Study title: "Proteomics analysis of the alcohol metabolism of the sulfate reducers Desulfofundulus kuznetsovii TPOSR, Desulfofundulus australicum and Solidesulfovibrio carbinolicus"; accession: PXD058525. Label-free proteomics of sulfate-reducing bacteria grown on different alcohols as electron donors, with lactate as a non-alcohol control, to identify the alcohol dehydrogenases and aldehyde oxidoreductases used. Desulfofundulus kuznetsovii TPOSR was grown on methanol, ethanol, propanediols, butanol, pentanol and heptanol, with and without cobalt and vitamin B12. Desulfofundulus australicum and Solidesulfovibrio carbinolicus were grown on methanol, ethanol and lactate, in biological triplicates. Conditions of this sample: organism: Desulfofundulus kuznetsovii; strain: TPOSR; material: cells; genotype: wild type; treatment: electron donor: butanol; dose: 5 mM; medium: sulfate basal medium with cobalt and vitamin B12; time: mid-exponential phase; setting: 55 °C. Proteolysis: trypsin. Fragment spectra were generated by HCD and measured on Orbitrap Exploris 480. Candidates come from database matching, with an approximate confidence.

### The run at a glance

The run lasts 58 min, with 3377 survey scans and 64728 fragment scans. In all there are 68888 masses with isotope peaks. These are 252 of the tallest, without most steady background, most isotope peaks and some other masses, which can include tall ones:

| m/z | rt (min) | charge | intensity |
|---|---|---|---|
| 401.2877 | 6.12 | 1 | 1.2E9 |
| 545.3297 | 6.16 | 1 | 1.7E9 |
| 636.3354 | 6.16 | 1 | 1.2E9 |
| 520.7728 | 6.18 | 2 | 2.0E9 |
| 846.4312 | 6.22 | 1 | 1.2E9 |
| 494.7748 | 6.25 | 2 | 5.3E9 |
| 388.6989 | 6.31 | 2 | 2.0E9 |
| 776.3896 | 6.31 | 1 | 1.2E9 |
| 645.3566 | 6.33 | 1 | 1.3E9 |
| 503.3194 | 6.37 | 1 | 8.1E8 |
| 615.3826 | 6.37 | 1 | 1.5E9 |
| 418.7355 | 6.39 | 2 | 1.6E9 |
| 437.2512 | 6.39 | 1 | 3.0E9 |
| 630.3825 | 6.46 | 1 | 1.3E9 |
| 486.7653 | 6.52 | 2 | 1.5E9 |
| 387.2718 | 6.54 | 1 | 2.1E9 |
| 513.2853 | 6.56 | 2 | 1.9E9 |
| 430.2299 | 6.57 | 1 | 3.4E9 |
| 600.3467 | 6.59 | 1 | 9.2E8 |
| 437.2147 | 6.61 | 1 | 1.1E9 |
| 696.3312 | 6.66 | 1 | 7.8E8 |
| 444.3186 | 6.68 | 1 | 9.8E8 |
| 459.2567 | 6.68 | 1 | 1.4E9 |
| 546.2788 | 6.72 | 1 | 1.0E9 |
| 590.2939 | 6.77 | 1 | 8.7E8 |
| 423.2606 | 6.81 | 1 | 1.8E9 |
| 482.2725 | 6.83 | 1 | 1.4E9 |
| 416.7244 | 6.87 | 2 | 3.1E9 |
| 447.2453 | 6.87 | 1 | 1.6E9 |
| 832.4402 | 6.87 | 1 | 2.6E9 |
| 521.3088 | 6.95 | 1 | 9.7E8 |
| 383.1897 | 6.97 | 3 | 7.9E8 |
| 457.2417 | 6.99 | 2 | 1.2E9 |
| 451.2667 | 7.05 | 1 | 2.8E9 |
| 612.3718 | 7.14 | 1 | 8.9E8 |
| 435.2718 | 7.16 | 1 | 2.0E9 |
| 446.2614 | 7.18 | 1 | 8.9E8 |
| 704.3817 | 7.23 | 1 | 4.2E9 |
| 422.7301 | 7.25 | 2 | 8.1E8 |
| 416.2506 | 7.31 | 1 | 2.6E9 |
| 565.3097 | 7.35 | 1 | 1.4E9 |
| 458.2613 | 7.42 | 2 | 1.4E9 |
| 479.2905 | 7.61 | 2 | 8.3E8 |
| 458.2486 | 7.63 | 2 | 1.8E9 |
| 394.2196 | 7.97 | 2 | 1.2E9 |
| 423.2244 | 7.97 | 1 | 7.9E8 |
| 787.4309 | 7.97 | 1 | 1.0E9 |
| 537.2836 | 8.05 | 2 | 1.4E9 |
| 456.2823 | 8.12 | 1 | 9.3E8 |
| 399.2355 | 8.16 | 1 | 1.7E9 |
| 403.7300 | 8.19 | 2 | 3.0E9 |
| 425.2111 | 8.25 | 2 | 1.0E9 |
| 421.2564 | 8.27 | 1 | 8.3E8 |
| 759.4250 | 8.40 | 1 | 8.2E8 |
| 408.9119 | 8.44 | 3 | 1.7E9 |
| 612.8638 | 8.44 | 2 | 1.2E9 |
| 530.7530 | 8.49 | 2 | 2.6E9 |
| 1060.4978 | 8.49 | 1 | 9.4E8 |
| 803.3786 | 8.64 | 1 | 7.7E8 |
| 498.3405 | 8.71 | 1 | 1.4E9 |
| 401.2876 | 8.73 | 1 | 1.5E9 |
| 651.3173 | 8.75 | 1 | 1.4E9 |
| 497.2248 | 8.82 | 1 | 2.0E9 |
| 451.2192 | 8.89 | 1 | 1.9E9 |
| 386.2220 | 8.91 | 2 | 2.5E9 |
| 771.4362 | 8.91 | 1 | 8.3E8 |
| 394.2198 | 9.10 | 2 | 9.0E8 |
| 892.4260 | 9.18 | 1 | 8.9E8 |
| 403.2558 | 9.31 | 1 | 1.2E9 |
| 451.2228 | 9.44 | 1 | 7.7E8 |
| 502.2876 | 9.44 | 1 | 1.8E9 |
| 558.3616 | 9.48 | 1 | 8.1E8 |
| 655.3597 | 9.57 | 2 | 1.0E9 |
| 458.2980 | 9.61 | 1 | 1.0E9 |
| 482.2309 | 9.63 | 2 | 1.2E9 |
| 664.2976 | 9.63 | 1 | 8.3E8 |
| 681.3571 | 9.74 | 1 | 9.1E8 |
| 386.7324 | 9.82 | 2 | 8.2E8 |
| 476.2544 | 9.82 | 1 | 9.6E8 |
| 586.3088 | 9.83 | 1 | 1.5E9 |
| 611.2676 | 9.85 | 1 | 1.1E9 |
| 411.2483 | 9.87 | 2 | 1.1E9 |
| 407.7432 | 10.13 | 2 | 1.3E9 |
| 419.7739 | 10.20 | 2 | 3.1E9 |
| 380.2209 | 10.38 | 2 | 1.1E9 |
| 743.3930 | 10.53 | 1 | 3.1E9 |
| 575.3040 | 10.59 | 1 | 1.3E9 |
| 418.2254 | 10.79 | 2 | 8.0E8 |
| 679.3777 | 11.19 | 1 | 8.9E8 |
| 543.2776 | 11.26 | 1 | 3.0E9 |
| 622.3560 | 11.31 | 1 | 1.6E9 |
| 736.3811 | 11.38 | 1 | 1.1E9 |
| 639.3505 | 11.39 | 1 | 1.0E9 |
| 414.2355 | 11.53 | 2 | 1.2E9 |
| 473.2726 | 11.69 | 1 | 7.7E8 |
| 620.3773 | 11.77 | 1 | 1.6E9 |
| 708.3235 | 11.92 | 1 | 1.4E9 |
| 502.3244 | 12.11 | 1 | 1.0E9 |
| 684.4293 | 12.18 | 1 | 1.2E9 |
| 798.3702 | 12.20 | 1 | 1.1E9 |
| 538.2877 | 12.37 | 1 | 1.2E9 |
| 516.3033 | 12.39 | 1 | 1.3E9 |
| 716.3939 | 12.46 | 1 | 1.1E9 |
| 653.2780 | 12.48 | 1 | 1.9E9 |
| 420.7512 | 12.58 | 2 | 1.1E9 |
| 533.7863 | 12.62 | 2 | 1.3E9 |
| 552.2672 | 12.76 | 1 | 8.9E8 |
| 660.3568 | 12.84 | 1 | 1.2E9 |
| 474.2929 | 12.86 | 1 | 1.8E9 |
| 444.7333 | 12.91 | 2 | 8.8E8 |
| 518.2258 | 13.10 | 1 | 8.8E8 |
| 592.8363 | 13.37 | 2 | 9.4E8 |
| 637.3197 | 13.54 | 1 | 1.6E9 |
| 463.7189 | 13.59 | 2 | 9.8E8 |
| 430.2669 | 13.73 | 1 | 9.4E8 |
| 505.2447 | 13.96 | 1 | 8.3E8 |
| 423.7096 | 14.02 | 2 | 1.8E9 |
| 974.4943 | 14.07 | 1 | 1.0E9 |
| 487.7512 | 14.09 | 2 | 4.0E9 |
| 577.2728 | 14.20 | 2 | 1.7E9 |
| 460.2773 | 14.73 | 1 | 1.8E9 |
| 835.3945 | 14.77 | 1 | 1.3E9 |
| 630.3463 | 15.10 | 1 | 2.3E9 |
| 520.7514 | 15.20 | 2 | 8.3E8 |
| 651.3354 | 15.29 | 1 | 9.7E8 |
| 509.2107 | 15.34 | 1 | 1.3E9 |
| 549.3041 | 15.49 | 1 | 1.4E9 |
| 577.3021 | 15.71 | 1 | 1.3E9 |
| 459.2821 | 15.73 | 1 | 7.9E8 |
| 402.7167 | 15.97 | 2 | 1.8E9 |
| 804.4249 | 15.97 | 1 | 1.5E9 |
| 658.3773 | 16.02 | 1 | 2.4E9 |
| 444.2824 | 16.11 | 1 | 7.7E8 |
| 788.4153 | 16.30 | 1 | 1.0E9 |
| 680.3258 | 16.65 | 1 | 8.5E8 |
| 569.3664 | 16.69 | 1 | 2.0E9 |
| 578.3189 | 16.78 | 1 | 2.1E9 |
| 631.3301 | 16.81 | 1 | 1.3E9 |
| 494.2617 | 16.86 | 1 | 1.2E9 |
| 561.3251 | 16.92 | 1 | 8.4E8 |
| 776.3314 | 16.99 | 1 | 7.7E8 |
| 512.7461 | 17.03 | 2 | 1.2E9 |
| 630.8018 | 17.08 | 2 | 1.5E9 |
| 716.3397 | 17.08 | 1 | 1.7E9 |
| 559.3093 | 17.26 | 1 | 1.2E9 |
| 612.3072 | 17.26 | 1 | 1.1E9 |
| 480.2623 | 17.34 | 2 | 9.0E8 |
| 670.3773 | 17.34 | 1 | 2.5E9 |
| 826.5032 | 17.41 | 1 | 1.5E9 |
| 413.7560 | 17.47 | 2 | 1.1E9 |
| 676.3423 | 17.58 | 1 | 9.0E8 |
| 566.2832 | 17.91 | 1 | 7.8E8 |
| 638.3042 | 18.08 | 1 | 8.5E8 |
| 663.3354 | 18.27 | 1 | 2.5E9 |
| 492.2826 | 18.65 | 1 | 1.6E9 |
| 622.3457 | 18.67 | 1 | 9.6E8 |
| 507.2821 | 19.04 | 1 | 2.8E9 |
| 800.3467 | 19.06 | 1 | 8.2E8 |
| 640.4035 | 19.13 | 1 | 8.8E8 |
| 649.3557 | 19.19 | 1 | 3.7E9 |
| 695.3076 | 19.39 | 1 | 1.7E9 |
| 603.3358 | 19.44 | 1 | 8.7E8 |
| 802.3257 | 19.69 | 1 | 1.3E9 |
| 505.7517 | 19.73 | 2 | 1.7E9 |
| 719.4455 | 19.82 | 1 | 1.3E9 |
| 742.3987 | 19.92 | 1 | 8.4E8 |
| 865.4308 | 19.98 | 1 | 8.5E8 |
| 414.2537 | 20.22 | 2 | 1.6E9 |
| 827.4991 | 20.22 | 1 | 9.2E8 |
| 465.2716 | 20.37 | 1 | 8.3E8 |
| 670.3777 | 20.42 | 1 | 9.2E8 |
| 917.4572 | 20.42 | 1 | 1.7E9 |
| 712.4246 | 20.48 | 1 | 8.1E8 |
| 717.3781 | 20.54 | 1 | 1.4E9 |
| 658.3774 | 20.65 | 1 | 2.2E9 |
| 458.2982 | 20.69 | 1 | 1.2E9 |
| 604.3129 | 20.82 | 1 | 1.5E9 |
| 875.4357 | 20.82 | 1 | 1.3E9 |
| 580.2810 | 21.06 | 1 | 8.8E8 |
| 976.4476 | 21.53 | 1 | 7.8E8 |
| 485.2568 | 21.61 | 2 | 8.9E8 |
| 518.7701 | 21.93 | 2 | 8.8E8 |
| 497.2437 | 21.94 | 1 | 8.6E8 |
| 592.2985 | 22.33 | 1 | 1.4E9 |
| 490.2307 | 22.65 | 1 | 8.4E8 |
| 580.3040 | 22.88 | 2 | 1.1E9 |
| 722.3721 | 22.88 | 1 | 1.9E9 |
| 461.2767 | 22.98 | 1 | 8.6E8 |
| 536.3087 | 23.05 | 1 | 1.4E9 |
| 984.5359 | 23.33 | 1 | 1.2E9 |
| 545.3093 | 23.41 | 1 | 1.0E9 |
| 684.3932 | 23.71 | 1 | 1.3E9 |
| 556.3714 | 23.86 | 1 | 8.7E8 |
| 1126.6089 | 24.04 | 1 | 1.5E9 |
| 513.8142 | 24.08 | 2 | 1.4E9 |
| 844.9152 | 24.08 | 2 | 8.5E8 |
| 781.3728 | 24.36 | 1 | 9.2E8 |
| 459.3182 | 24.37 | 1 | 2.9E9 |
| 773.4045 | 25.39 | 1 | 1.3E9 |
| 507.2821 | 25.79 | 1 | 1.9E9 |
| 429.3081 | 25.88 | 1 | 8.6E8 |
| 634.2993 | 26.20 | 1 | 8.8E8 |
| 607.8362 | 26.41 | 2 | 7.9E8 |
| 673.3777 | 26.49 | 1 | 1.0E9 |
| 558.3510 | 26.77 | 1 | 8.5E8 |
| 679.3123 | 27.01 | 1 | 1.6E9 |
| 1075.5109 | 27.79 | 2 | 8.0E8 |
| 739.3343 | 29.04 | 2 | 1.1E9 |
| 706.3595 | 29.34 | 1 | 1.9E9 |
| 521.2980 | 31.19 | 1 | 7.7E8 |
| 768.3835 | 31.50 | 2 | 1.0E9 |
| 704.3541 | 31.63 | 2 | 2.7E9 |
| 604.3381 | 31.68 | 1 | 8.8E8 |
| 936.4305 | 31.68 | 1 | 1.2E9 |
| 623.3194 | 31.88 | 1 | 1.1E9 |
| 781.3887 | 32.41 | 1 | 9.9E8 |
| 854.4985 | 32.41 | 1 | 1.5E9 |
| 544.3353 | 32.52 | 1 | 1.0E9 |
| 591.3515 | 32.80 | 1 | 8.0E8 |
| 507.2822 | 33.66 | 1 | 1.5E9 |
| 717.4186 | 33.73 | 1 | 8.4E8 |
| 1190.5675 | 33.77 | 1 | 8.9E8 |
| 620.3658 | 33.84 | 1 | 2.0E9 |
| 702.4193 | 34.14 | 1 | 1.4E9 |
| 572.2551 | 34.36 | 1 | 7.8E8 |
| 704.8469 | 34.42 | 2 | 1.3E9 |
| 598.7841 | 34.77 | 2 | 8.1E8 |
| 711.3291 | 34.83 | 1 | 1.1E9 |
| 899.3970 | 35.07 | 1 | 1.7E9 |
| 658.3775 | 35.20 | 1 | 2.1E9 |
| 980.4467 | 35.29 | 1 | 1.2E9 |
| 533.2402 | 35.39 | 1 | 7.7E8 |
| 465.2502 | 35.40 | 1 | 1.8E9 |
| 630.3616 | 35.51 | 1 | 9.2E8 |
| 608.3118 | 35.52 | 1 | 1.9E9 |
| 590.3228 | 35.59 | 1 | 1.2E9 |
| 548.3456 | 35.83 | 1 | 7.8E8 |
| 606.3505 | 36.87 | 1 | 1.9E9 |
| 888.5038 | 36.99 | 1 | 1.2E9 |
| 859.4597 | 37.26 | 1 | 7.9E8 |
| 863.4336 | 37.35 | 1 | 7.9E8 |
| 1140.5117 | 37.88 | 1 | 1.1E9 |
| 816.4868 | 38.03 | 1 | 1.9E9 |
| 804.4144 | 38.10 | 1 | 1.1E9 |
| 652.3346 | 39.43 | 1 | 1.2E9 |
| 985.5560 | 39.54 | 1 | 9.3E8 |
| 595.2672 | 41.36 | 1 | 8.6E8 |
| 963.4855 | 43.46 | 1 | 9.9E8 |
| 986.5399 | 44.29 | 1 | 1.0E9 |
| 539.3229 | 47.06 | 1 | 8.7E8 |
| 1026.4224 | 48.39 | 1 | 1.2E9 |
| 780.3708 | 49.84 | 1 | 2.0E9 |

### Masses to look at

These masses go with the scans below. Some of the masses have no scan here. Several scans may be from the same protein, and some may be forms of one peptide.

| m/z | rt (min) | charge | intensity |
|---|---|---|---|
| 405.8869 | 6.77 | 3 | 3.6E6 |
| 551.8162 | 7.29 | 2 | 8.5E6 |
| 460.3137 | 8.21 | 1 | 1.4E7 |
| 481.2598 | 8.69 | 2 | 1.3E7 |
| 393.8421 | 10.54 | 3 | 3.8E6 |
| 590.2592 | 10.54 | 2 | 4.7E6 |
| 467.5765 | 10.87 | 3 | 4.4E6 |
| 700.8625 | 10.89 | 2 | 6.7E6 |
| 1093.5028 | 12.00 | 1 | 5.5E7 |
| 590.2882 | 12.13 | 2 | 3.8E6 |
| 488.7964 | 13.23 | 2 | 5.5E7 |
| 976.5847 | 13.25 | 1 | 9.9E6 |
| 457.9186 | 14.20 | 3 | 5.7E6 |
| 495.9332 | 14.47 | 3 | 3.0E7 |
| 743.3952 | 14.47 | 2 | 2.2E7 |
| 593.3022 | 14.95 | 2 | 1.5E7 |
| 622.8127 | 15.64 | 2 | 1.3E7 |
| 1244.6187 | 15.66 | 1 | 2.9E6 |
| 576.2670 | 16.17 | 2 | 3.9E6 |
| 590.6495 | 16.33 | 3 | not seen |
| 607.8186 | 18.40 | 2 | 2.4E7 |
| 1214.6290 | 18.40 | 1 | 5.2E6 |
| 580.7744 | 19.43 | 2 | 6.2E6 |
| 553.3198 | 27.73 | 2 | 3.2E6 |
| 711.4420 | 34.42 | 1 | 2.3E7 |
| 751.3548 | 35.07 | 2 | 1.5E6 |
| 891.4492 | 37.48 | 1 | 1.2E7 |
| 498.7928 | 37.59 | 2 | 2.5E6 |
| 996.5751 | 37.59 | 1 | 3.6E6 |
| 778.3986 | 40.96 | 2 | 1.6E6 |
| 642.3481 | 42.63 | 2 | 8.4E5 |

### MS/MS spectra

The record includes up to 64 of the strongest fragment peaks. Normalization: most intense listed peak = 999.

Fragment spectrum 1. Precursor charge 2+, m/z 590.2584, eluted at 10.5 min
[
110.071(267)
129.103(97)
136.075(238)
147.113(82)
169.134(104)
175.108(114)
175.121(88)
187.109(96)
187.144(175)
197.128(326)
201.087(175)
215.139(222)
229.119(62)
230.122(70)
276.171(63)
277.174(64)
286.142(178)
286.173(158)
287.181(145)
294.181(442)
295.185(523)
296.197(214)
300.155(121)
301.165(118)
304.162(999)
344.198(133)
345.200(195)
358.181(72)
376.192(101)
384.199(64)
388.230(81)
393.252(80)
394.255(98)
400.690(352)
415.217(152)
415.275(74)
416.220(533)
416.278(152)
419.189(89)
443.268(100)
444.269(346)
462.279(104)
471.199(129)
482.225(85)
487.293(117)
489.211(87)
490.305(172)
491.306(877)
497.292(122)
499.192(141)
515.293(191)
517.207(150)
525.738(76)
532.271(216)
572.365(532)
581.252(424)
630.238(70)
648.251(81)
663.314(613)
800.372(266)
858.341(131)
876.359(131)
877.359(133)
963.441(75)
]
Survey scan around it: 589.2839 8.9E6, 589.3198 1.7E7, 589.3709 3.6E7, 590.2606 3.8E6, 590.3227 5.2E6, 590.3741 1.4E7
Peptide matches: {"ESYHMIDER": "firm, 99%"}
Protein: D-3-phosphoglycerate dehydrogenase (SAMN02745219_03140, A0A1M6LFM6, Desulfofundulus thermosubterraneus)
Ion assignments: 304.162 y2 | 663.314 y5 | 581.252 p-18^2 | 400.690 y6^2 | 110.071 imm(H) | 800.372 y6 | 136.075 imm(Y) | 532.271 y4 | 517.207 b4 | 499.192 b4-18 | 877.359 b7 M+1 | 876.359 b7 | 858.341 b7-18 | 419.189 y3 | 175.121 y1 | 489.211 a4 | 482.225 y7^2 | 648.251 b5 | 525.738 y8^2 | 963.441 y7 | 630.238 b5-18

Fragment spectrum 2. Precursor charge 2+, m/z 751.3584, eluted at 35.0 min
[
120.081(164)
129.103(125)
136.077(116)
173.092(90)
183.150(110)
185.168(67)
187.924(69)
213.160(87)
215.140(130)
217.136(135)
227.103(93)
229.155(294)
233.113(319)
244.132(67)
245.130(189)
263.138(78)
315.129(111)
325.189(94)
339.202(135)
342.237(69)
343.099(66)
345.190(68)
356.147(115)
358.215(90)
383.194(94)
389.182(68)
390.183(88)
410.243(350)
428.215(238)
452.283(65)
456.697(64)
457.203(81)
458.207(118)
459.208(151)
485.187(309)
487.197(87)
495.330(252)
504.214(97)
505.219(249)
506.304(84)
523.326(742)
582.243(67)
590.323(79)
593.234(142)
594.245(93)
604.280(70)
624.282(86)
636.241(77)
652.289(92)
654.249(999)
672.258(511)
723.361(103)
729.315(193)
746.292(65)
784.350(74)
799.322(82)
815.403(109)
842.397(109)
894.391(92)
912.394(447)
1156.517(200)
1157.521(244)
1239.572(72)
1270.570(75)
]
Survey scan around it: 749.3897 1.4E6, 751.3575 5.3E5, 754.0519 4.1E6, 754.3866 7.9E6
Peptide matches: {"QEGIPEEEPFIVD": "fair, 65%", "anything else": "speculative, 35%"}
Protein: Subtilase family protein (SAMN02745218_00643, A0A1M4VEK0, Desulfofundulus australicus), if the peptide is right
Ion assignments: 912.394 b8 | 233.113 y2 | 1157.521 b10 M+1 | 428.215 b4 | 1156.517 b10 | 120.081 imm(F) | 315.129 b3 | 894.391 b8-18 | 590.323 y5

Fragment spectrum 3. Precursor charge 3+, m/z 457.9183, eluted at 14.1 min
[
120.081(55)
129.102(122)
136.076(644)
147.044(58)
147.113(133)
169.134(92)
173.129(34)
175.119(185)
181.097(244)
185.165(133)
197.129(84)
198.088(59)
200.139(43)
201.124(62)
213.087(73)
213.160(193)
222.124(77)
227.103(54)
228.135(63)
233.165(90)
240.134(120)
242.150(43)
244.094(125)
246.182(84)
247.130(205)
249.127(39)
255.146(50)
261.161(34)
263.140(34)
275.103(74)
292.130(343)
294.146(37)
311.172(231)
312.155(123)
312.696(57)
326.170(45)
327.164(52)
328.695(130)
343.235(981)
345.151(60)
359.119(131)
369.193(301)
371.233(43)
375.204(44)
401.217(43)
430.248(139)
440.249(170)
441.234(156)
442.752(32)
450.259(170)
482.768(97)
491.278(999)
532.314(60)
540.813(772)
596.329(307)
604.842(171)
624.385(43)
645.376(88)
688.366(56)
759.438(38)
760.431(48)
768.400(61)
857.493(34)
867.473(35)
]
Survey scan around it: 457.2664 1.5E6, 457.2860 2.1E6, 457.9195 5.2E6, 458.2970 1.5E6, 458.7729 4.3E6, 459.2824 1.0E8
Peptide matches: {"YQVPVEVRPER": "firm, 99%"}
Protein: Small ribosomal subunit protein uS7 (rpsG, A0A1M6LYQ8, Desulfofundulus thermosubterraneus)
Ion assignments: 491.278 y8^2 | 540.813 y9^2 | 136.076 imm(Y) | 292.130 b2 | 596.329 y10-17^2 | 175.119 y1 | 604.842 y10^2 | 328.695 y5^2 | 482.768 y8-17^2 | 169.134 int. VP-28 | 197.129 int. VP | 275.103 b2-17 | 228.135 int. QV | 768.400 y6-17 | 227.103 int. PE | 326.170 int. PVE | 401.217 y3 | 200.139 int. QV-28 | 867.473 y7-17 | 442.752 y7^2

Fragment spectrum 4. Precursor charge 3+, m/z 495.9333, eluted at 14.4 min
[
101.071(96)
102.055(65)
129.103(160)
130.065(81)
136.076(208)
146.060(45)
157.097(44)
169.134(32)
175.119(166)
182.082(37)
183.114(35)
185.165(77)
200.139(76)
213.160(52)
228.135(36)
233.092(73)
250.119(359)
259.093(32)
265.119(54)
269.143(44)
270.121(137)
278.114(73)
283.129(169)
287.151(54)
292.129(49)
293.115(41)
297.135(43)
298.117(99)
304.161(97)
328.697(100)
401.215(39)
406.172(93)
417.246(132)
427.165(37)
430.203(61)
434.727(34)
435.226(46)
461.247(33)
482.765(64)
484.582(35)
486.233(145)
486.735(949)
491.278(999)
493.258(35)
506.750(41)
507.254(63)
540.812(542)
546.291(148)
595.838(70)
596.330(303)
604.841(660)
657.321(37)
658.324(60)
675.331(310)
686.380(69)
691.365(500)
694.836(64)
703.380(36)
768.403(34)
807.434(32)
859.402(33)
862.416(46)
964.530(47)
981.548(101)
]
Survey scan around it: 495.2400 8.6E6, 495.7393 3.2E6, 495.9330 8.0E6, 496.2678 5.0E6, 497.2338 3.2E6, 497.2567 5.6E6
Compared with scan 3, the neutral mass is about 114.04 Da heavier. The peaks in common include that scan's y1, y3, y5^2, y8^2, y9^2 and y10^2. Shifted by that mass: scan 3's b2 to 406.172 (b3 here).
Peptide matches: {"NYQVPVEVRPER": "firm, 99%"}
Protein: Small ribosomal subunit protein uS7 (rpsG, A0A1M6LYQ8, Desulfofundulus thermosubterraneus)
Ion assignments: 491.278 y8^2 | 604.841 y10^2 | 540.812 y9^2 | 250.119 a2 | 596.330 y10-17^2 | 136.076 imm(Y) | 175.119 y1 | 981.548 y8 | 328.697 y5^2 | 304.161 y2 | 101.071 imm(Q) | 406.172 b3 | 200.139 int. QV-28 | 278.114 b2 | 595.838 y10-18^2 | 686.380 y11^2 | 102.055 imm(E) | 482.765 y8-17^2 | 292.129 int. YQ | 964.530 y8-17 | 401.215 y3 | 228.135 int. QV | 768.403 y6-17

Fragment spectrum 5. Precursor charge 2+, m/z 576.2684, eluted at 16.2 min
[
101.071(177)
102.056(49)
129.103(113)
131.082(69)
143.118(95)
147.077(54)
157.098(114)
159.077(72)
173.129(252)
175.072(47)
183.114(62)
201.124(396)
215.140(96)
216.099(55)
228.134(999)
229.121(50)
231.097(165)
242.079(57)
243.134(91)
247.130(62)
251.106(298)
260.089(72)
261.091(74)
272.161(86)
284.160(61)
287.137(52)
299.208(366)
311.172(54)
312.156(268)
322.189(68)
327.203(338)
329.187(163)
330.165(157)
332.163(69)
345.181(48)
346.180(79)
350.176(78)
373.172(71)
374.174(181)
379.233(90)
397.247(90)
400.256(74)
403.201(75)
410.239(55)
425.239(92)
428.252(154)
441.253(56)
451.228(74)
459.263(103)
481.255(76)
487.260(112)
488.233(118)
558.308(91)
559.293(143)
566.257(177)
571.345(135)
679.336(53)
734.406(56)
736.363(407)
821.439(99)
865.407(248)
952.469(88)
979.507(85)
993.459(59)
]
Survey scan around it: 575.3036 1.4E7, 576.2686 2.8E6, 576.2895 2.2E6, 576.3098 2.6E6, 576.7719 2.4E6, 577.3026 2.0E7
Peptide matches: {"ASQEGLDEFR": "firm, 99%"}
Protein: Subtilase family protein (SAMN02745218_00643, A0A1M4VEK0, Desulfofundulus australicus)
Ion assignments: 736.363 y6 | 865.407 y7 | 566.257 y4 | 101.071 imm(Q) | 488.233 y8-18^2 | 451.228 y3 | 159.077 b2 | 131.082 a2 | 322.189 y2 | 993.459 y8 | 679.336 y5 | 287.137 b3 | 102.056 imm(E)

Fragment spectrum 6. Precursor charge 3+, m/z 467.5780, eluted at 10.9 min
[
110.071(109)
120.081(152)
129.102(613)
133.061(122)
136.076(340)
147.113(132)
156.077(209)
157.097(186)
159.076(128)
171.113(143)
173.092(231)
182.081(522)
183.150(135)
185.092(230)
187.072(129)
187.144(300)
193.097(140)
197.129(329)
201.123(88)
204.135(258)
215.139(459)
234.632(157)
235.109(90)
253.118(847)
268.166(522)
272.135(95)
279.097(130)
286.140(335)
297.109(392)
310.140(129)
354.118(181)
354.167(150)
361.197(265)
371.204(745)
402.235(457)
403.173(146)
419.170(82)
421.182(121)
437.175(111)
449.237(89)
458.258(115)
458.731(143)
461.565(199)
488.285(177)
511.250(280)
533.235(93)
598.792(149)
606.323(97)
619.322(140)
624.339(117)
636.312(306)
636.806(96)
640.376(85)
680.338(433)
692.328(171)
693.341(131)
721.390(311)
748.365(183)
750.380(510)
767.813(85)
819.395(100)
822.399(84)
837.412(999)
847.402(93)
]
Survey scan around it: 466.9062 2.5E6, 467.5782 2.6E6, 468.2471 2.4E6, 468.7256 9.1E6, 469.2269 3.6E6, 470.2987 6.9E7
Peptide matches: {"RDVPPDPIYNSK": "firm, 99%"}
Protein: Small ribosomal subunit protein uS7 (rpsG, A0A1M6LYQ8, Desulfofundulus thermosubterraneus)
Ion assignments: 371.204 b3 | 129.102 y1-18 | 680.338 b6 | 136.076 imm(Y) | 721.390 y6 | 511.250 y4 | 361.197 y6^2 | 234.632 b4^2 | 458.731 y8-17^2 | 147.113 y1 | 310.140 int. PPD | 624.339 y5 | 819.395 y7-17 | 606.323 y5-18 | 272.135 b2

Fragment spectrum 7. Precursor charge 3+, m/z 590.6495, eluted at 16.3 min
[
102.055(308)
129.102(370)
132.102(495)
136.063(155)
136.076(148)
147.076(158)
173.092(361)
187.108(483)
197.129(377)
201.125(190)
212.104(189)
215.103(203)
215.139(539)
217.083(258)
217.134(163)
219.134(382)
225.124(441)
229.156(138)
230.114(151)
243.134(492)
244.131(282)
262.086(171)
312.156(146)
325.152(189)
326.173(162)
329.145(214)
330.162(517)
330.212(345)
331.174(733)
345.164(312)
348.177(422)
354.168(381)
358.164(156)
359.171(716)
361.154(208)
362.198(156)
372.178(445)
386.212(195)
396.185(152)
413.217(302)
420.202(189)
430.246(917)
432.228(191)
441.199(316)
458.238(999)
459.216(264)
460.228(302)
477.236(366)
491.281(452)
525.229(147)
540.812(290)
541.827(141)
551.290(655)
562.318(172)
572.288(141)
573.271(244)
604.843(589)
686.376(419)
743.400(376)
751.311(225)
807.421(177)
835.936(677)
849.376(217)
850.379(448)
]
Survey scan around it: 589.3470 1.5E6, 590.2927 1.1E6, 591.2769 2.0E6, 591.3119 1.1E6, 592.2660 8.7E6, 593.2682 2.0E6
Compared with scan 4, the neutral mass is about 284.15 Da heavier. Recurring here: that scan's y8^2, y9^2, y10^2 and y11^2.
Peptide matches: {"VGGANYQVPVEVRPER": "good, 90%"}
Protein: Small ribosomal subunit protein uS7 (rpsG, A0A1M6LYQ8, Desulfofundulus thermosubterraneus)
Ion assignments: 835.936 y15^2 | 604.843 y10^2 | 491.281 y8^2 | 686.376 y11^2 | 743.400 y12^2 | 129.102 a2 | 102.055 imm(E) | 540.812 y9^2 | 807.421 y14^2 | 136.076 imm(Y)

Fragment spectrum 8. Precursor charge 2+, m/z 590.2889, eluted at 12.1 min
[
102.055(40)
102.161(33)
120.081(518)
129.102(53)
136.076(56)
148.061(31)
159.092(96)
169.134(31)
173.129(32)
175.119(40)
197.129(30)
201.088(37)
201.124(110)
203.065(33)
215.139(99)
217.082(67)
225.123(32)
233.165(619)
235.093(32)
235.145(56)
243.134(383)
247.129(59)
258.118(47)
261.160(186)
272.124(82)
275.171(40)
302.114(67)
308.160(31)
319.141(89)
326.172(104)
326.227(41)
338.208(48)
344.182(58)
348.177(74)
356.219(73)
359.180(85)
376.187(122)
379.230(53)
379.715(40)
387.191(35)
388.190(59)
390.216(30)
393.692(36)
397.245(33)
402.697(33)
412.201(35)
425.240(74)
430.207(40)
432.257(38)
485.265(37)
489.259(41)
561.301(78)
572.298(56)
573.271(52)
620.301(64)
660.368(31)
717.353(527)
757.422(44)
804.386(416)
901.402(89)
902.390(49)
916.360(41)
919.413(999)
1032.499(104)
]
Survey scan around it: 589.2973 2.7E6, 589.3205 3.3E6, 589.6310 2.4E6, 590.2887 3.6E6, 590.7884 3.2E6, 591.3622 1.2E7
Peptide matches: {"FLDSPTENTR": "firm, 99%"}
Protein: Bacillopeptidase F (SAMN02745219_03208, A0A1M6LPT4, Desulfofundulus thermosubterraneus)
Ion assignments: 919.413 y8 | 233.165 a2 | 717.353 y6 | 120.081 imm(F) | 804.386 y7 | 261.160 b2 | 376.187 b3 | 1032.499 y9 | 901.402 y8-18 | 359.180 y6^2 | 620.301 y5 | 902.390 y8-17 | 175.119 y1 | 102.055 imm(E) | 393.692 y7-18^2 | 203.065 int. DS | 402.697 y7^2

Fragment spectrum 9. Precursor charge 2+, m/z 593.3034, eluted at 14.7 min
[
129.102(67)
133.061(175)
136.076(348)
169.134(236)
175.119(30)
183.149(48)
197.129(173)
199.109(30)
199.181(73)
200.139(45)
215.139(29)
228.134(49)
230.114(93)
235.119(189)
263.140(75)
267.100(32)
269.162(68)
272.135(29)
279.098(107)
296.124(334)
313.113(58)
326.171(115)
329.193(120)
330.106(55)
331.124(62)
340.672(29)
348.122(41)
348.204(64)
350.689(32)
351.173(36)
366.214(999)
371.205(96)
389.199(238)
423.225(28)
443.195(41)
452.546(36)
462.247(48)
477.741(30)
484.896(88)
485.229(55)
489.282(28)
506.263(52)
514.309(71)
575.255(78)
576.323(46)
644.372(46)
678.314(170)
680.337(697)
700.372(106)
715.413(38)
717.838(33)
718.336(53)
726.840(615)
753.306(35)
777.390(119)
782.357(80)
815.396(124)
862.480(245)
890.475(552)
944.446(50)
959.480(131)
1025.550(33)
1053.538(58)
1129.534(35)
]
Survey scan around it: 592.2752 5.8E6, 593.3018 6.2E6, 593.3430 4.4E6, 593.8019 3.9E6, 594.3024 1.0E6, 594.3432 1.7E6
Relative to scan 6, this peptide measures about 215.12 Da lighter. Recurring here: that scan's b2, b3 and b6. Moved by the same mass: scan 6's y4 to 296.124 (y2 here), y6 to 506.263 (y4 here).
Peptide matches: {"RDVPPDPIYN": "good, 90%"}
Protein: Small ribosomal subunit protein uS7 (rpsG, A0A1M6LYQ8, Desulfofundulus thermosubterraneus)
Ion assignments: 680.337 b6 | 890.475 b8 | 136.076 imm(Y) | 296.124 y2 | 862.480 a8 | 389.199 b7^2 | 133.061 y1 | 815.396 y7 | 777.390 b7 | 326.171 int. DPI | 279.098 y2-17 | 371.205 b3 | 1053.538 b9 | 718.336 y6 | 506.263 y4 | 1025.550 a9 | 340.672 b6^2 | 272.135 b2 | 423.225 int. PDPI

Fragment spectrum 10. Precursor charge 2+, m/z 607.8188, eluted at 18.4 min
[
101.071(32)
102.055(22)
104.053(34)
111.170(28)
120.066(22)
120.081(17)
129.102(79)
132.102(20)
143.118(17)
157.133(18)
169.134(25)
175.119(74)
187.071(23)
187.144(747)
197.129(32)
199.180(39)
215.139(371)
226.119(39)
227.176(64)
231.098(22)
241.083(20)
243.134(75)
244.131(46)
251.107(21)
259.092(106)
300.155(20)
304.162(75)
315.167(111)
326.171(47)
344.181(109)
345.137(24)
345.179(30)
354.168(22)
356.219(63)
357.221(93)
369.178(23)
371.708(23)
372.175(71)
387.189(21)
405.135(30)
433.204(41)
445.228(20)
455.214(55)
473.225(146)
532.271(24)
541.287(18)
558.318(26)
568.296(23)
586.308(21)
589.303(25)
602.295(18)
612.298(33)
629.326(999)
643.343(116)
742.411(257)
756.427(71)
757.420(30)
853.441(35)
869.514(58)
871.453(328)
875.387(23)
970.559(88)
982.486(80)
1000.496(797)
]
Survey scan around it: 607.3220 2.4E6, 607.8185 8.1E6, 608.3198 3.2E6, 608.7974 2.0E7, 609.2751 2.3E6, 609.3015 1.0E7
Peptide matches: {"TLEELPVEER": "firm, 99%"}
Protein: 4Fe-4S dicluster domain-containing protein (SAMN02745219_00917, A0A1M6DHE3, Desulfofundulus thermosubterraneus)
Ion assignments: 629.326 y5 | 1000.496 y8 | 187.144 a2 | 215.139 b2 | 871.453 y7 | 742.411 y6 | 473.225 b4 | 315.167 y5^2 | 344.181 b3 | 259.092 int. EE | 982.486 y8-18 | 243.134 int. LE | 304.162 y2 | 175.119 y1 | 372.175 int. LEE | 455.214 b4-18 | 326.171 b3-18 | 433.204 y3 | 853.441 y7-18 | 612.298 y5-17 | 197.129 b2-18 | 532.271 y4 | 371.708 y6^2 | 568.296 b5-18 | 354.168 int. LEE-18 | 102.055 imm(E) | 231.098 int. EE-28 | 586.308 b5 | 241.083 int. EE-18 | 445.228 a4

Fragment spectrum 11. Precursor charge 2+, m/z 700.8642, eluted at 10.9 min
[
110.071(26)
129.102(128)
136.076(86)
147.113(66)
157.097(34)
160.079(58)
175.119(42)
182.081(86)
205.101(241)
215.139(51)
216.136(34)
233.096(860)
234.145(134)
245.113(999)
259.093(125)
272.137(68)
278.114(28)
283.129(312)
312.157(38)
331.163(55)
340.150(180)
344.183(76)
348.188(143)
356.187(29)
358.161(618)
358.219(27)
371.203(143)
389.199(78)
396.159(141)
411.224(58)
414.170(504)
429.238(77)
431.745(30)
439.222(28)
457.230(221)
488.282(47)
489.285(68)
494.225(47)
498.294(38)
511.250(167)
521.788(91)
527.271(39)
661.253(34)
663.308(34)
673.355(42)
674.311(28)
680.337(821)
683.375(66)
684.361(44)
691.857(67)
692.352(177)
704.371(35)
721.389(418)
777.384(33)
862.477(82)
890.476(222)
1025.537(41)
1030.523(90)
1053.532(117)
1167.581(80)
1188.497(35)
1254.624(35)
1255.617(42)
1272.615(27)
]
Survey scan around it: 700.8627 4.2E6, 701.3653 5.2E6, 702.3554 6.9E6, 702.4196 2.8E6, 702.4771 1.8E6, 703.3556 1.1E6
The same neutral mass as scan 6, in a different charge state and at about the same time. Shared peaks include scan 6's b2, b3, b6, y1, y4 and y6.
Peptide matches: {"RDVPPDPIYNSK": "firm, 99%"}
Protein: Small ribosomal subunit protein uS7 (rpsG, A0A1M6LYQ8, Desulfofundulus thermosubterraneus)
Ion assignments: 680.337 b6 | 721.389 y6 | 890.476 b8 | 692.352 p-17^2 | 511.250 y4 | 348.188 y3 | 371.203 b3 | 234.145 y2 | 129.102 y1-18 | 1053.532 b9 | 1030.523 y9 | 136.076 imm(Y) | 862.477 a8 | 1167.581 b10 | 389.199 b7^2 | 272.137 b2 | 691.857 p-18^2 | 147.113 y1 | 331.163 y3-17 | 494.225 y4-17 | 1255.617 b11 M+1 | 1025.537 a9 | 527.271 b9^2 | 312.157 int. DVP | 1254.624 b11 | 663.308 b6-17 | 216.136 y2-18 | 777.384 b7

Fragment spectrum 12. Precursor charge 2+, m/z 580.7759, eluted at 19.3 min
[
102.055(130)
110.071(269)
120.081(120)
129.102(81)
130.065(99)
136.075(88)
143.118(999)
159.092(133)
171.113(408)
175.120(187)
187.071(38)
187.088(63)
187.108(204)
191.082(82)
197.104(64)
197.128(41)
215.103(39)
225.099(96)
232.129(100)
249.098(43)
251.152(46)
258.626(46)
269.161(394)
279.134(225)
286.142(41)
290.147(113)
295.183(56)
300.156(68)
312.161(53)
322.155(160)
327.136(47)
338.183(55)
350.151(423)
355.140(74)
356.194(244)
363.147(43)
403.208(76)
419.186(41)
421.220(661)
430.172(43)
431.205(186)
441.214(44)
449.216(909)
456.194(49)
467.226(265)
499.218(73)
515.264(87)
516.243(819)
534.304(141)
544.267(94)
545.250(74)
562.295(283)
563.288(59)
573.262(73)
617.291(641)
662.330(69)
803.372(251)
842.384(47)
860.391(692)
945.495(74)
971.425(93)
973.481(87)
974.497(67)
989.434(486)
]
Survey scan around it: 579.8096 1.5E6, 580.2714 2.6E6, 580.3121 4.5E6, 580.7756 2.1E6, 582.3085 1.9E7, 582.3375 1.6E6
Peptide matches: {"GIEGWTPEDR isolated at M+1": "firm, 99%"}
Protein: Subtilase family protein (SAMN02745218_00643, A0A1M4VEK0, Desulfofundulus australicus)
Ion assignments: 143.118 a2 | 516.243 y4 | 860.391 y7 | 617.291 y5 | 989.434 y8 | 171.113 b2 | 803.372 y6 | 175.120 y1 | 159.092 imm(W) | 102.055 imm(E) | 290.147 y2 | 971.425 y8-18 | 499.218 y4-17 | 300.156 b3 | 842.384 y7-18 | 419.186 y3 | 187.071 int. EG

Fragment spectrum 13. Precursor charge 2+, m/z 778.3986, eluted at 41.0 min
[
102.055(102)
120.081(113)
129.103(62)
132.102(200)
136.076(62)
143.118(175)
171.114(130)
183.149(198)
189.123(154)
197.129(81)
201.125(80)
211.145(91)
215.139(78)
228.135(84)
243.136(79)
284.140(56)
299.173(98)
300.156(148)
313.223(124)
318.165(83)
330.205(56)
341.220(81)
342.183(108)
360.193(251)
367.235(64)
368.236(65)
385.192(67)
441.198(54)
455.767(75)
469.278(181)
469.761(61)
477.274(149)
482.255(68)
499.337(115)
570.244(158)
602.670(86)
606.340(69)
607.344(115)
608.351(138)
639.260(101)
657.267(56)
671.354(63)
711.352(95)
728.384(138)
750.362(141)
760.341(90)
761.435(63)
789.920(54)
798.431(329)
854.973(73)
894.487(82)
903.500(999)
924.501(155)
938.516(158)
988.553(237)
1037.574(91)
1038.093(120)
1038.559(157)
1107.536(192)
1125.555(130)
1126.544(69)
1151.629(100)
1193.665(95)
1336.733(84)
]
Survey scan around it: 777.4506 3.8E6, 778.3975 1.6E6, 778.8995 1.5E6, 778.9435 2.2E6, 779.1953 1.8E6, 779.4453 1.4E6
Peptide matches: {"AVGIQPDDLESIEGL": "firm, 99%"}
Protein: Subtilase family protein (SAMN02745218_00643, A0A1M4VEK0, Desulfofundulus australicus)
Ion assignments: 132.102 y1 | 1107.536 b11-18 | 469.278 b5 | 143.118 a2 | 189.123 y2 | 300.156 y3-18 | 1125.555 b11 | 171.114 b2 | 313.223 a4 | 102.055 imm(E) | 228.135 b3 | 318.165 y3 | 341.220 b4

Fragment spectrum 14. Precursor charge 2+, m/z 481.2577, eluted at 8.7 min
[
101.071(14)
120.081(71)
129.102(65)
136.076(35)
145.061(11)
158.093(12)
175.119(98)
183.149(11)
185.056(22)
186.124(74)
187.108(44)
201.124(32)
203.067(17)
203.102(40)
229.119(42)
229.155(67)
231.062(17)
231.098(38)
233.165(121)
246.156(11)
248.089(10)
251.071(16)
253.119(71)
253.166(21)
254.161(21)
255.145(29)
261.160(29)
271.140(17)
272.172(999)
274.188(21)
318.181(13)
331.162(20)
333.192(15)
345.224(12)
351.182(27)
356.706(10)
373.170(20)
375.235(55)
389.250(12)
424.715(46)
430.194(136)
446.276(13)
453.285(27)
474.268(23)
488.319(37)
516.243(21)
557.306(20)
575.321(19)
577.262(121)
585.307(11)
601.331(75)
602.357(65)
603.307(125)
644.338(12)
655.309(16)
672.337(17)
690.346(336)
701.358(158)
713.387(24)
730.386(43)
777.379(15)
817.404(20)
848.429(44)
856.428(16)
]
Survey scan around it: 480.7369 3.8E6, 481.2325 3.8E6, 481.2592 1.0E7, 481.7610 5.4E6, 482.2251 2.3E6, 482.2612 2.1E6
Peptide matches: {"LFGKEDPR": "firm, 99%"}
Protein: D-3-phosphoglycerate dehydrogenase (SAMN02745219_03140, A0A1M6LFM6, Desulfofundulus thermosubterraneus)
Ion assignments: 272.172 y2 | 690.346 b6 | 701.358 y6 | 430.194 int. GKED | 233.165 a2 | 175.119 y1 | 186.124 int. GK | 120.081 imm(F) | 424.715 y7^2 | 848.429 y7 | 261.160 b2 | 255.145 y2-17 | 351.182 y6^2 | 516.243 y4 | 254.161 y2-18 | 557.306 b5-18 | 373.170 int. KED | 575.321 b5 | 672.337 b6-18 | 333.192 int. FGK | 318.181 b3 | 446.276 b4 | 644.338 y5 | 158.093 y1-17

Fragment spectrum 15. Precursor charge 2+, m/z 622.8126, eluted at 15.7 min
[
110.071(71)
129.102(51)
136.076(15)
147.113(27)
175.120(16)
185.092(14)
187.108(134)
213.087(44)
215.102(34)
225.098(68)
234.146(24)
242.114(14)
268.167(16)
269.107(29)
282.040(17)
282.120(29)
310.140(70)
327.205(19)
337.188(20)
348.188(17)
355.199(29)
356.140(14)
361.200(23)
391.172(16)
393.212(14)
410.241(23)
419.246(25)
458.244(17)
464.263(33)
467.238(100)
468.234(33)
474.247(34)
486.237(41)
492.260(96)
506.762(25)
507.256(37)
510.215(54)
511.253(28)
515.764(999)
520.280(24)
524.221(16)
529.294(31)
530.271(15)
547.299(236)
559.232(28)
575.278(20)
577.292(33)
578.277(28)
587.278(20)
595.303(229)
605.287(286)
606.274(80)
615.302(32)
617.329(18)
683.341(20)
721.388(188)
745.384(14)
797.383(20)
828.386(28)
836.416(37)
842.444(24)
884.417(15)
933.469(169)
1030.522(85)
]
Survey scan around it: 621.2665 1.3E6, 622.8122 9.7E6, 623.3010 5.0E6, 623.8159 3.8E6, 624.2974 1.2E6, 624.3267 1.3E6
Relative to scan 6, this peptide measures about 156.10 Da lighter. Shared peaks include that scan's y1, y4, y6 and y6^2. Moved by the same mass: that scan's b3 to 215.102 (b2 here).
Peptide matches: {"DVPPDPIYNSK": "firm, 99%"}
Protein: Small ribosomal subunit protein uS7 (rpsG, A0A1M6LYQ8, Desulfofundulus thermosubterraneus)
Ion assignments: 515.764 y9^2 | 721.388 y6 | 933.469 y8 | 187.108 a2 | 467.238 y8^2 | 1030.522 y9 | 310.140 int. PPD | 129.102 y1-18 | 213.087 int. PD | 507.256 y9-17^2 | 836.416 y7 | 215.102 b2 | 511.253 y4 | 147.113 y1 | 506.762 y9-18^2 | 234.146 y2 | 520.280 int. PPDPI | 361.200 y6^2 | 683.341 int. PPDPIY | 348.188 y3 | 136.076 imm(Y) | 185.092 int. PD-28

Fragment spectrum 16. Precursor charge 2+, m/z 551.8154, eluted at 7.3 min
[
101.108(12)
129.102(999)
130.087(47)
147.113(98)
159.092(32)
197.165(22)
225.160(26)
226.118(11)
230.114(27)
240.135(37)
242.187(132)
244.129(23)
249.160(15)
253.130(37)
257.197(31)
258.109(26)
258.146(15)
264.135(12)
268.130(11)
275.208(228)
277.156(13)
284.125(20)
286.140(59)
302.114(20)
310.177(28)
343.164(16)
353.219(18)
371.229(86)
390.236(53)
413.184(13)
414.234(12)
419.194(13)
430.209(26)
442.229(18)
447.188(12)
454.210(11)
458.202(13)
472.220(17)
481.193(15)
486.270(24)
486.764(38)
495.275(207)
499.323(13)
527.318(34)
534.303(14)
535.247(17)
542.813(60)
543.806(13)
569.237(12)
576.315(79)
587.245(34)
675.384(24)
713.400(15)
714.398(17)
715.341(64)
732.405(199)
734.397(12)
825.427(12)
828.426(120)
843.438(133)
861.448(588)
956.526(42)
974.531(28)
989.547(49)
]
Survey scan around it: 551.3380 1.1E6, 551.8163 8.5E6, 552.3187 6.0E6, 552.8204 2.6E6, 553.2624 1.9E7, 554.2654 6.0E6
Peptide matches: {"LKEGVWDKK": "firm, 99%"}
Protein: D-3-phosphoglycerate dehydrogenase (SAMN02745219_03140, A0A1M6LFM6, Desulfofundulus thermosubterraneus)
Ion assignments: 129.102 y1-18 | 861.448 y7 | 275.208 y2 | 495.275 y8^2 | 732.405 y6 | 843.438 y7-18 | 242.187 b2 | 828.426 b7 | 147.113 y1 | 371.229 b3 | 576.315 y4 | 542.813 p-18^2 | 286.140 int. EGV | 390.236 y3 | 989.547 y8 | 130.087 y1-17 | 956.526 b8 | 486.764 y8-17^2 | 240.135 int. KE-18 | 527.318 b5 | 159.092 imm(W) | 257.197 y2-18 | 430.209 int. WDK | 225.160 b2-17 | 486.270 y8-18^2 | 675.384 y5 | 244.129 int. DK | 302.114 int. WD | 353.219 b3-18 | 714.398 y6-18 | 472.220 int. EGVW | 713.400 b6 | 258.146 int. KE | 458.202 int. GVWD | 499.323 a5 | 101.108 imm(K) | 414.234 int. KEGV | 268.130 int. EGV-18

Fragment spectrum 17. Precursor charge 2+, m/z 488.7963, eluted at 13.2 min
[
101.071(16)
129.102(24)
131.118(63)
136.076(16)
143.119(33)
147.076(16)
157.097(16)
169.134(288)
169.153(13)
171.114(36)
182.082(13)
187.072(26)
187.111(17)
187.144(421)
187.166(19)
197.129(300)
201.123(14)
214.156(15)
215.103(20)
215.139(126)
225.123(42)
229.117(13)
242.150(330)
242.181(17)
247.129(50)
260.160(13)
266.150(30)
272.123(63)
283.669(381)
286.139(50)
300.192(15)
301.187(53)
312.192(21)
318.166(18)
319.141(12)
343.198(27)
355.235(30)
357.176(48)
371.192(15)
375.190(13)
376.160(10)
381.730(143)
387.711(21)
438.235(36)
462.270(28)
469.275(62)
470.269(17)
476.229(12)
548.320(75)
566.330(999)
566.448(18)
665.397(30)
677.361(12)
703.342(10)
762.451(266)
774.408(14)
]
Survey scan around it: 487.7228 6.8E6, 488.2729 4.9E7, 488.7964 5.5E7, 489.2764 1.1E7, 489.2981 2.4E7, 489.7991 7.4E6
Peptide matches: {"TLPVPPAPGK": "firm, 98%"}
Protein: Bacillopeptidase F (SAMN02745219_03208, A0A1M6LPT4, Desulfofundulus thermosubterraneus)
Ion assignments: 566.330 y6 | 187.144 a2 | 283.669 y6^2 | 197.129 b2-18 | 762.451 y8 | 381.730 y8^2 | 215.139 b2 | 469.275 y5 | 301.187 y3 | 665.397 y7 | 266.150 int. PPA | 462.270 int. PVPPA | 129.102 y1-18 | 312.192 b3 | 187.111 y2-17

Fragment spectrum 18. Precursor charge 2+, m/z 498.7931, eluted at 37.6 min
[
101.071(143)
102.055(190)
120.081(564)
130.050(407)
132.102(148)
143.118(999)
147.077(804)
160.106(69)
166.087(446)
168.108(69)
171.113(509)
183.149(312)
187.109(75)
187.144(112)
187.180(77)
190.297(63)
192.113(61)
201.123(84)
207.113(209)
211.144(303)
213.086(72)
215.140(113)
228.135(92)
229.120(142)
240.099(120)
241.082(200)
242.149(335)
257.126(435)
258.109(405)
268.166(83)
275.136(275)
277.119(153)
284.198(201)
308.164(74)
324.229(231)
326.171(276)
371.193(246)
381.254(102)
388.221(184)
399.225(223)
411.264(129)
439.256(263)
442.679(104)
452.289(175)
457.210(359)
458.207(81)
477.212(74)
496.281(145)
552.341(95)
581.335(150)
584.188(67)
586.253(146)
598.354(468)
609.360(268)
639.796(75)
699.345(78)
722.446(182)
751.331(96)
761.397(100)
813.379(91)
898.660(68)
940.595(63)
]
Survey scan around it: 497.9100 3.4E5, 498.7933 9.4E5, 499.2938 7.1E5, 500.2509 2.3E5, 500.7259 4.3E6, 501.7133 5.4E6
Peptide matches: {"GLLDPILQQ": "firm, 99%"}
Protein: D-3-phosphoglycerate dehydrogenase (SAMN02745219_03140, A0A1M6LFM6, Desulfofundulus thermosubterraneus)
Ion assignments: 143.118 a2 | 147.077 y1 | 171.113 b2 | 598.354 y5 | 257.126 y2-18 | 130.050 y1-17 | 258.109 y2-17 | 242.149 int. LQ | 183.149 int. PI-28 | 211.144 int. PI | 326.171 int. LDP | 275.136 y2 | 609.360 b6 | 439.256 int. LLDP | 371.193 y3-17 | 324.229 int. PIL | 399.225 b4 | 284.198 b3 | 388.221 y3 | 722.446 b7 | 452.289 int. PILQ | 581.335 y5-17 | 496.281 b5 | 101.071 imm(Q) | 229.120 int. LD | 201.123 int. LD-28 | 213.086 int. DP

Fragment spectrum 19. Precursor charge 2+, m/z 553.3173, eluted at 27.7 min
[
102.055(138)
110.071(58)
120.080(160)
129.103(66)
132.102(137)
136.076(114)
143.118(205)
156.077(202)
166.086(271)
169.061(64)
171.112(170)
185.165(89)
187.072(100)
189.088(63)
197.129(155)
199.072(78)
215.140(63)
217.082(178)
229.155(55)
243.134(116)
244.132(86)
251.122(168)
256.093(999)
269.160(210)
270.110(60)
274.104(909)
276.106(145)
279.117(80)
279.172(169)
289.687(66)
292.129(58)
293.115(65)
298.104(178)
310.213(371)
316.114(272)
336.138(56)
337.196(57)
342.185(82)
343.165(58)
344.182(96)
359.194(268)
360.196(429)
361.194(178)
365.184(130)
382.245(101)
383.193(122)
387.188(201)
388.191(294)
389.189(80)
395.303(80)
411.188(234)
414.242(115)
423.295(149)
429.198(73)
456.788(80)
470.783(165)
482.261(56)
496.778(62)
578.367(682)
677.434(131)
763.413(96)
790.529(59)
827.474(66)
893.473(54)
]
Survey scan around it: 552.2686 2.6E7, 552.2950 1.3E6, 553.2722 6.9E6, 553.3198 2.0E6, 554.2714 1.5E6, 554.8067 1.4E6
Peptide matches: {"EGELVPVIIH": "firm, 99%"}
Protein: Bacillopeptidase F (SAMN02745219_03208, A0A1M6LPT4, Desulfofundulus thermosubterraneus)
Ion assignments: 578.367 y5 | 310.213 int. LVP | 316.114 b3 | 411.188 b4-18 | 269.160 y2 | 156.077 y1 | 298.104 b3-18 | 423.295 int. PVII | 102.055 a1 | 677.434 y6 | 382.245 y3 | 187.072 b2 | 429.198 b4 | 289.687 y5^2 | 169.061 b2-18 | 110.071 imm(H)

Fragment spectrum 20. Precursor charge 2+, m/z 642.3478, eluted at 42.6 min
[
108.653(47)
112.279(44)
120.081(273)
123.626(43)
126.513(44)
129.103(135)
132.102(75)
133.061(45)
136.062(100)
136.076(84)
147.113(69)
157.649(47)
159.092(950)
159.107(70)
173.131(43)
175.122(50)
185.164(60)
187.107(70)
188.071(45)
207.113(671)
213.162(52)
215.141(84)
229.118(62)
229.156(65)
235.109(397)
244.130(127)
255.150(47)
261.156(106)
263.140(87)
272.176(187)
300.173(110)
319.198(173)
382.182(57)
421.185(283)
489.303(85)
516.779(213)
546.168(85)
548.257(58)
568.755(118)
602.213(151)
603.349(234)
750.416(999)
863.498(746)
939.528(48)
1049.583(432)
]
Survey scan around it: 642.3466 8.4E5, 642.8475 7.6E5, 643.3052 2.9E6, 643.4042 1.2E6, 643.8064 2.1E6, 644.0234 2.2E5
Peptide matches: {"SFWLFNGITAK": "good, 90%"}
Protein: Bacillopeptidase F (SAMN02745219_03208, A0A1M6LPT4, Desulfofundulus thermosubterraneus)
Ion assignments: 750.416 y7 | 159.092 imm(W) | 863.498 y8 | 207.113 a2 | 1049.583 y9 | 235.109 b2 | 421.185 b3 | 120.081 imm(F) | 603.349 y6 | 516.779 y9-17^2 | 272.176 int. WL-28 | 319.198 y3 | 129.103 y1-18 | 300.173 int. WL | 489.303 y5 | 215.141 int. IT | 147.113 y1

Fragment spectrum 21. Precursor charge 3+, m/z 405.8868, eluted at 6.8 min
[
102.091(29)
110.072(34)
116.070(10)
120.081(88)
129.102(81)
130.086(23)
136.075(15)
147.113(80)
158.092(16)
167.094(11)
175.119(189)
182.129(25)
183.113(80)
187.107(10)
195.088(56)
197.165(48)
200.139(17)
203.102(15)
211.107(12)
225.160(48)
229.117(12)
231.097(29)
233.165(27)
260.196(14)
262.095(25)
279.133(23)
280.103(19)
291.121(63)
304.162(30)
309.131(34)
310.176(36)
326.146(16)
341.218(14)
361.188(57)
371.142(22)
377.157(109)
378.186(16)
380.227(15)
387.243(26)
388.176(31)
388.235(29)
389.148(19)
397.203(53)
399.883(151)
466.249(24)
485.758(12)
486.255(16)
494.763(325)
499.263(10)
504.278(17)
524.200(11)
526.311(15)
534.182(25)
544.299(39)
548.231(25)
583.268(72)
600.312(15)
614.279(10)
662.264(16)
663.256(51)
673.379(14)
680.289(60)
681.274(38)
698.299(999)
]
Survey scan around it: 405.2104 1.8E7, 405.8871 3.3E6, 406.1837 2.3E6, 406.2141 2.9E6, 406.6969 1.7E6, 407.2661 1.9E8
Peptide matches: {"QVGGDRVEVTR": "firm, 99%"}
Protein: Zinc transport system substrate-binding protein (SAMN02745219_02043, A0A1M6HM04, Desulfofundulus thermosubterraneus)
Ion assignments: 494.763 y9^2 | 175.119 y1 | 399.883 p-18^3 | 544.299 y10^2 | 466.249 y8^2 | 200.139 a2 | 504.278 y4 | 486.255 y9-17^2 | 158.092 y1-17 | 380.227 y6^2 | 211.107 b2-17 | 485.758 y9-18^2

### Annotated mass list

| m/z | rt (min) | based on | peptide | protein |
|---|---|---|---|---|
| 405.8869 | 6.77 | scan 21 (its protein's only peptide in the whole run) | QVGGDRVEVTR | Zinc transport system substrate-binding protein (A0A1M6HM04) (rests on one peptide) |
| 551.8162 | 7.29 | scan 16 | LKEGVWDKK | D-3-phosphoglycerate dehydrogenase (A0A1M6LFM6) |
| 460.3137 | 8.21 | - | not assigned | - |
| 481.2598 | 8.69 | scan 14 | LFGKEDPR | D-3-phosphoglycerate dehydrogenase (A0A1M6LFM6) |
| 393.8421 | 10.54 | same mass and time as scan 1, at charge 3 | ESYHMIDER | D-3-phosphoglycerate dehydrogenase (A0A1M6LFM6) |
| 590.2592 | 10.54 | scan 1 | ESYHMIDER | D-3-phosphoglycerate dehydrogenase (A0A1M6LFM6) |
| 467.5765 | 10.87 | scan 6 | RDVPPDPIYNSK | rpsG |
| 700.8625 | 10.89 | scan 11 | RDVPPDPIYNSK | rpsG |
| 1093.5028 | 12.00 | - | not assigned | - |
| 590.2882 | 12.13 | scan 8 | FLDSPTENTR | Bacillopeptidase F (A0A1M6LPT4) |
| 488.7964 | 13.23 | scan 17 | TLPVPPAPGK | Bacillopeptidase F (A0A1M6LPT4) |
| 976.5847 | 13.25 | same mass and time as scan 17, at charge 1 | TLPVPPAPGK | Bacillopeptidase F (A0A1M6LPT4) |
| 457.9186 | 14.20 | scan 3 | YQVPVEVRPER | rpsG |
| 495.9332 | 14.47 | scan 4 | NYQVPVEVRPER | rpsG |
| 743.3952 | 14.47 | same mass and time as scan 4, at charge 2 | NYQVPVEVRPER | rpsG |
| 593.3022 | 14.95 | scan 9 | RDVPPDPIYN | rpsG |
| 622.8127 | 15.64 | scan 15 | DVPPDPIYNSK | rpsG |
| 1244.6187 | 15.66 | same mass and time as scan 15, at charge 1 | DVPPDPIYNSK | rpsG |
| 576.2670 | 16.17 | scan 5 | ASQEGLDEFR | Subtilase family protein (A0A1M4VEK0) |
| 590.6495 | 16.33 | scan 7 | VGGANYQVPVEVRPER | rpsG |
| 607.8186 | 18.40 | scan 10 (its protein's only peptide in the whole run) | TLEELPVEER | 4Fe-4S dicluster domain-containing protein (A0A1M6DHE3) (rests on one peptide) |
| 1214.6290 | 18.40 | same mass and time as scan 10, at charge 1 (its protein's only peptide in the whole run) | TLEELPVEER | 4Fe-4S dicluster domain-containing protein (A0A1M6DHE3) (rests on one peptide) |
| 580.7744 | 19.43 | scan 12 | GIEGWTPEDR isolated at M+1 | Subtilase family protein (A0A1M4VEK0) |
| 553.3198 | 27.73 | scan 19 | EGELVPVIIH | Bacillopeptidase F (A0A1M6LPT4) |
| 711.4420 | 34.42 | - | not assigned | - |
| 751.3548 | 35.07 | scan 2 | QEGIPEEEPFIVD (uncertain) | Subtilase family protein (A0A1M4VEK0), if the peptide is right |
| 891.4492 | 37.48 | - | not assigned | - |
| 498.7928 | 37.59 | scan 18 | GLLDPILQQ | D-3-phosphoglycerate dehydrogenase (A0A1M6LFM6) |
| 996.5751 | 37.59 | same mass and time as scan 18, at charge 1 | GLLDPILQQ | D-3-phosphoglycerate dehydrogenase (A0A1M6LFM6) |
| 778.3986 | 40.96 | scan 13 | AVGIQPDDLESIEGL | Subtilase family protein (A0A1M4VEK0) |
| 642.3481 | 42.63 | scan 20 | SFWLFNGITAK | Bacillopeptidase F (A0A1M6LPT4) |

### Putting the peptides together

- Scans 1, 14, 16 and 18: 4 peptides of D-3-phosphoglycerate dehydrogenase (SAMN02745219_03140, A0A1M6LFM6, Desulfofundulus thermosubterraneus). These scans cover residues 124-132, 208-216, 373-381 and 431-438 of its 527 residues.
- Scans 3, 4, 6, 7, 9, 11 and 15: 6 peptides of Small ribosomal subunit protein uS7 (rpsG, A0A1M6LYQ8, Desulfofundulus thermosubterraneus). These scans cover residues 10-21 and 80-95 of its 156 residues.
- Scans 5, 12 and 13: 3 peptides of Subtilase family protein (SAMN02745218_00643, A0A1M4VEK0, Desulfofundulus australicus). These scans cover residues 68-82, 97-106 and 129-138 of its 632 residues. Scan 2 may belong here too.
- Scans 8, 17, 19 and 20: 4 peptides of Bacillopeptidase F (SAMN02745219_03208, A0A1M6LPT4, Desulfofundulus thermosubterraneus). These scans cover residues 32-41, 75-84, 148-158 and 933-942 of its 1304 residues.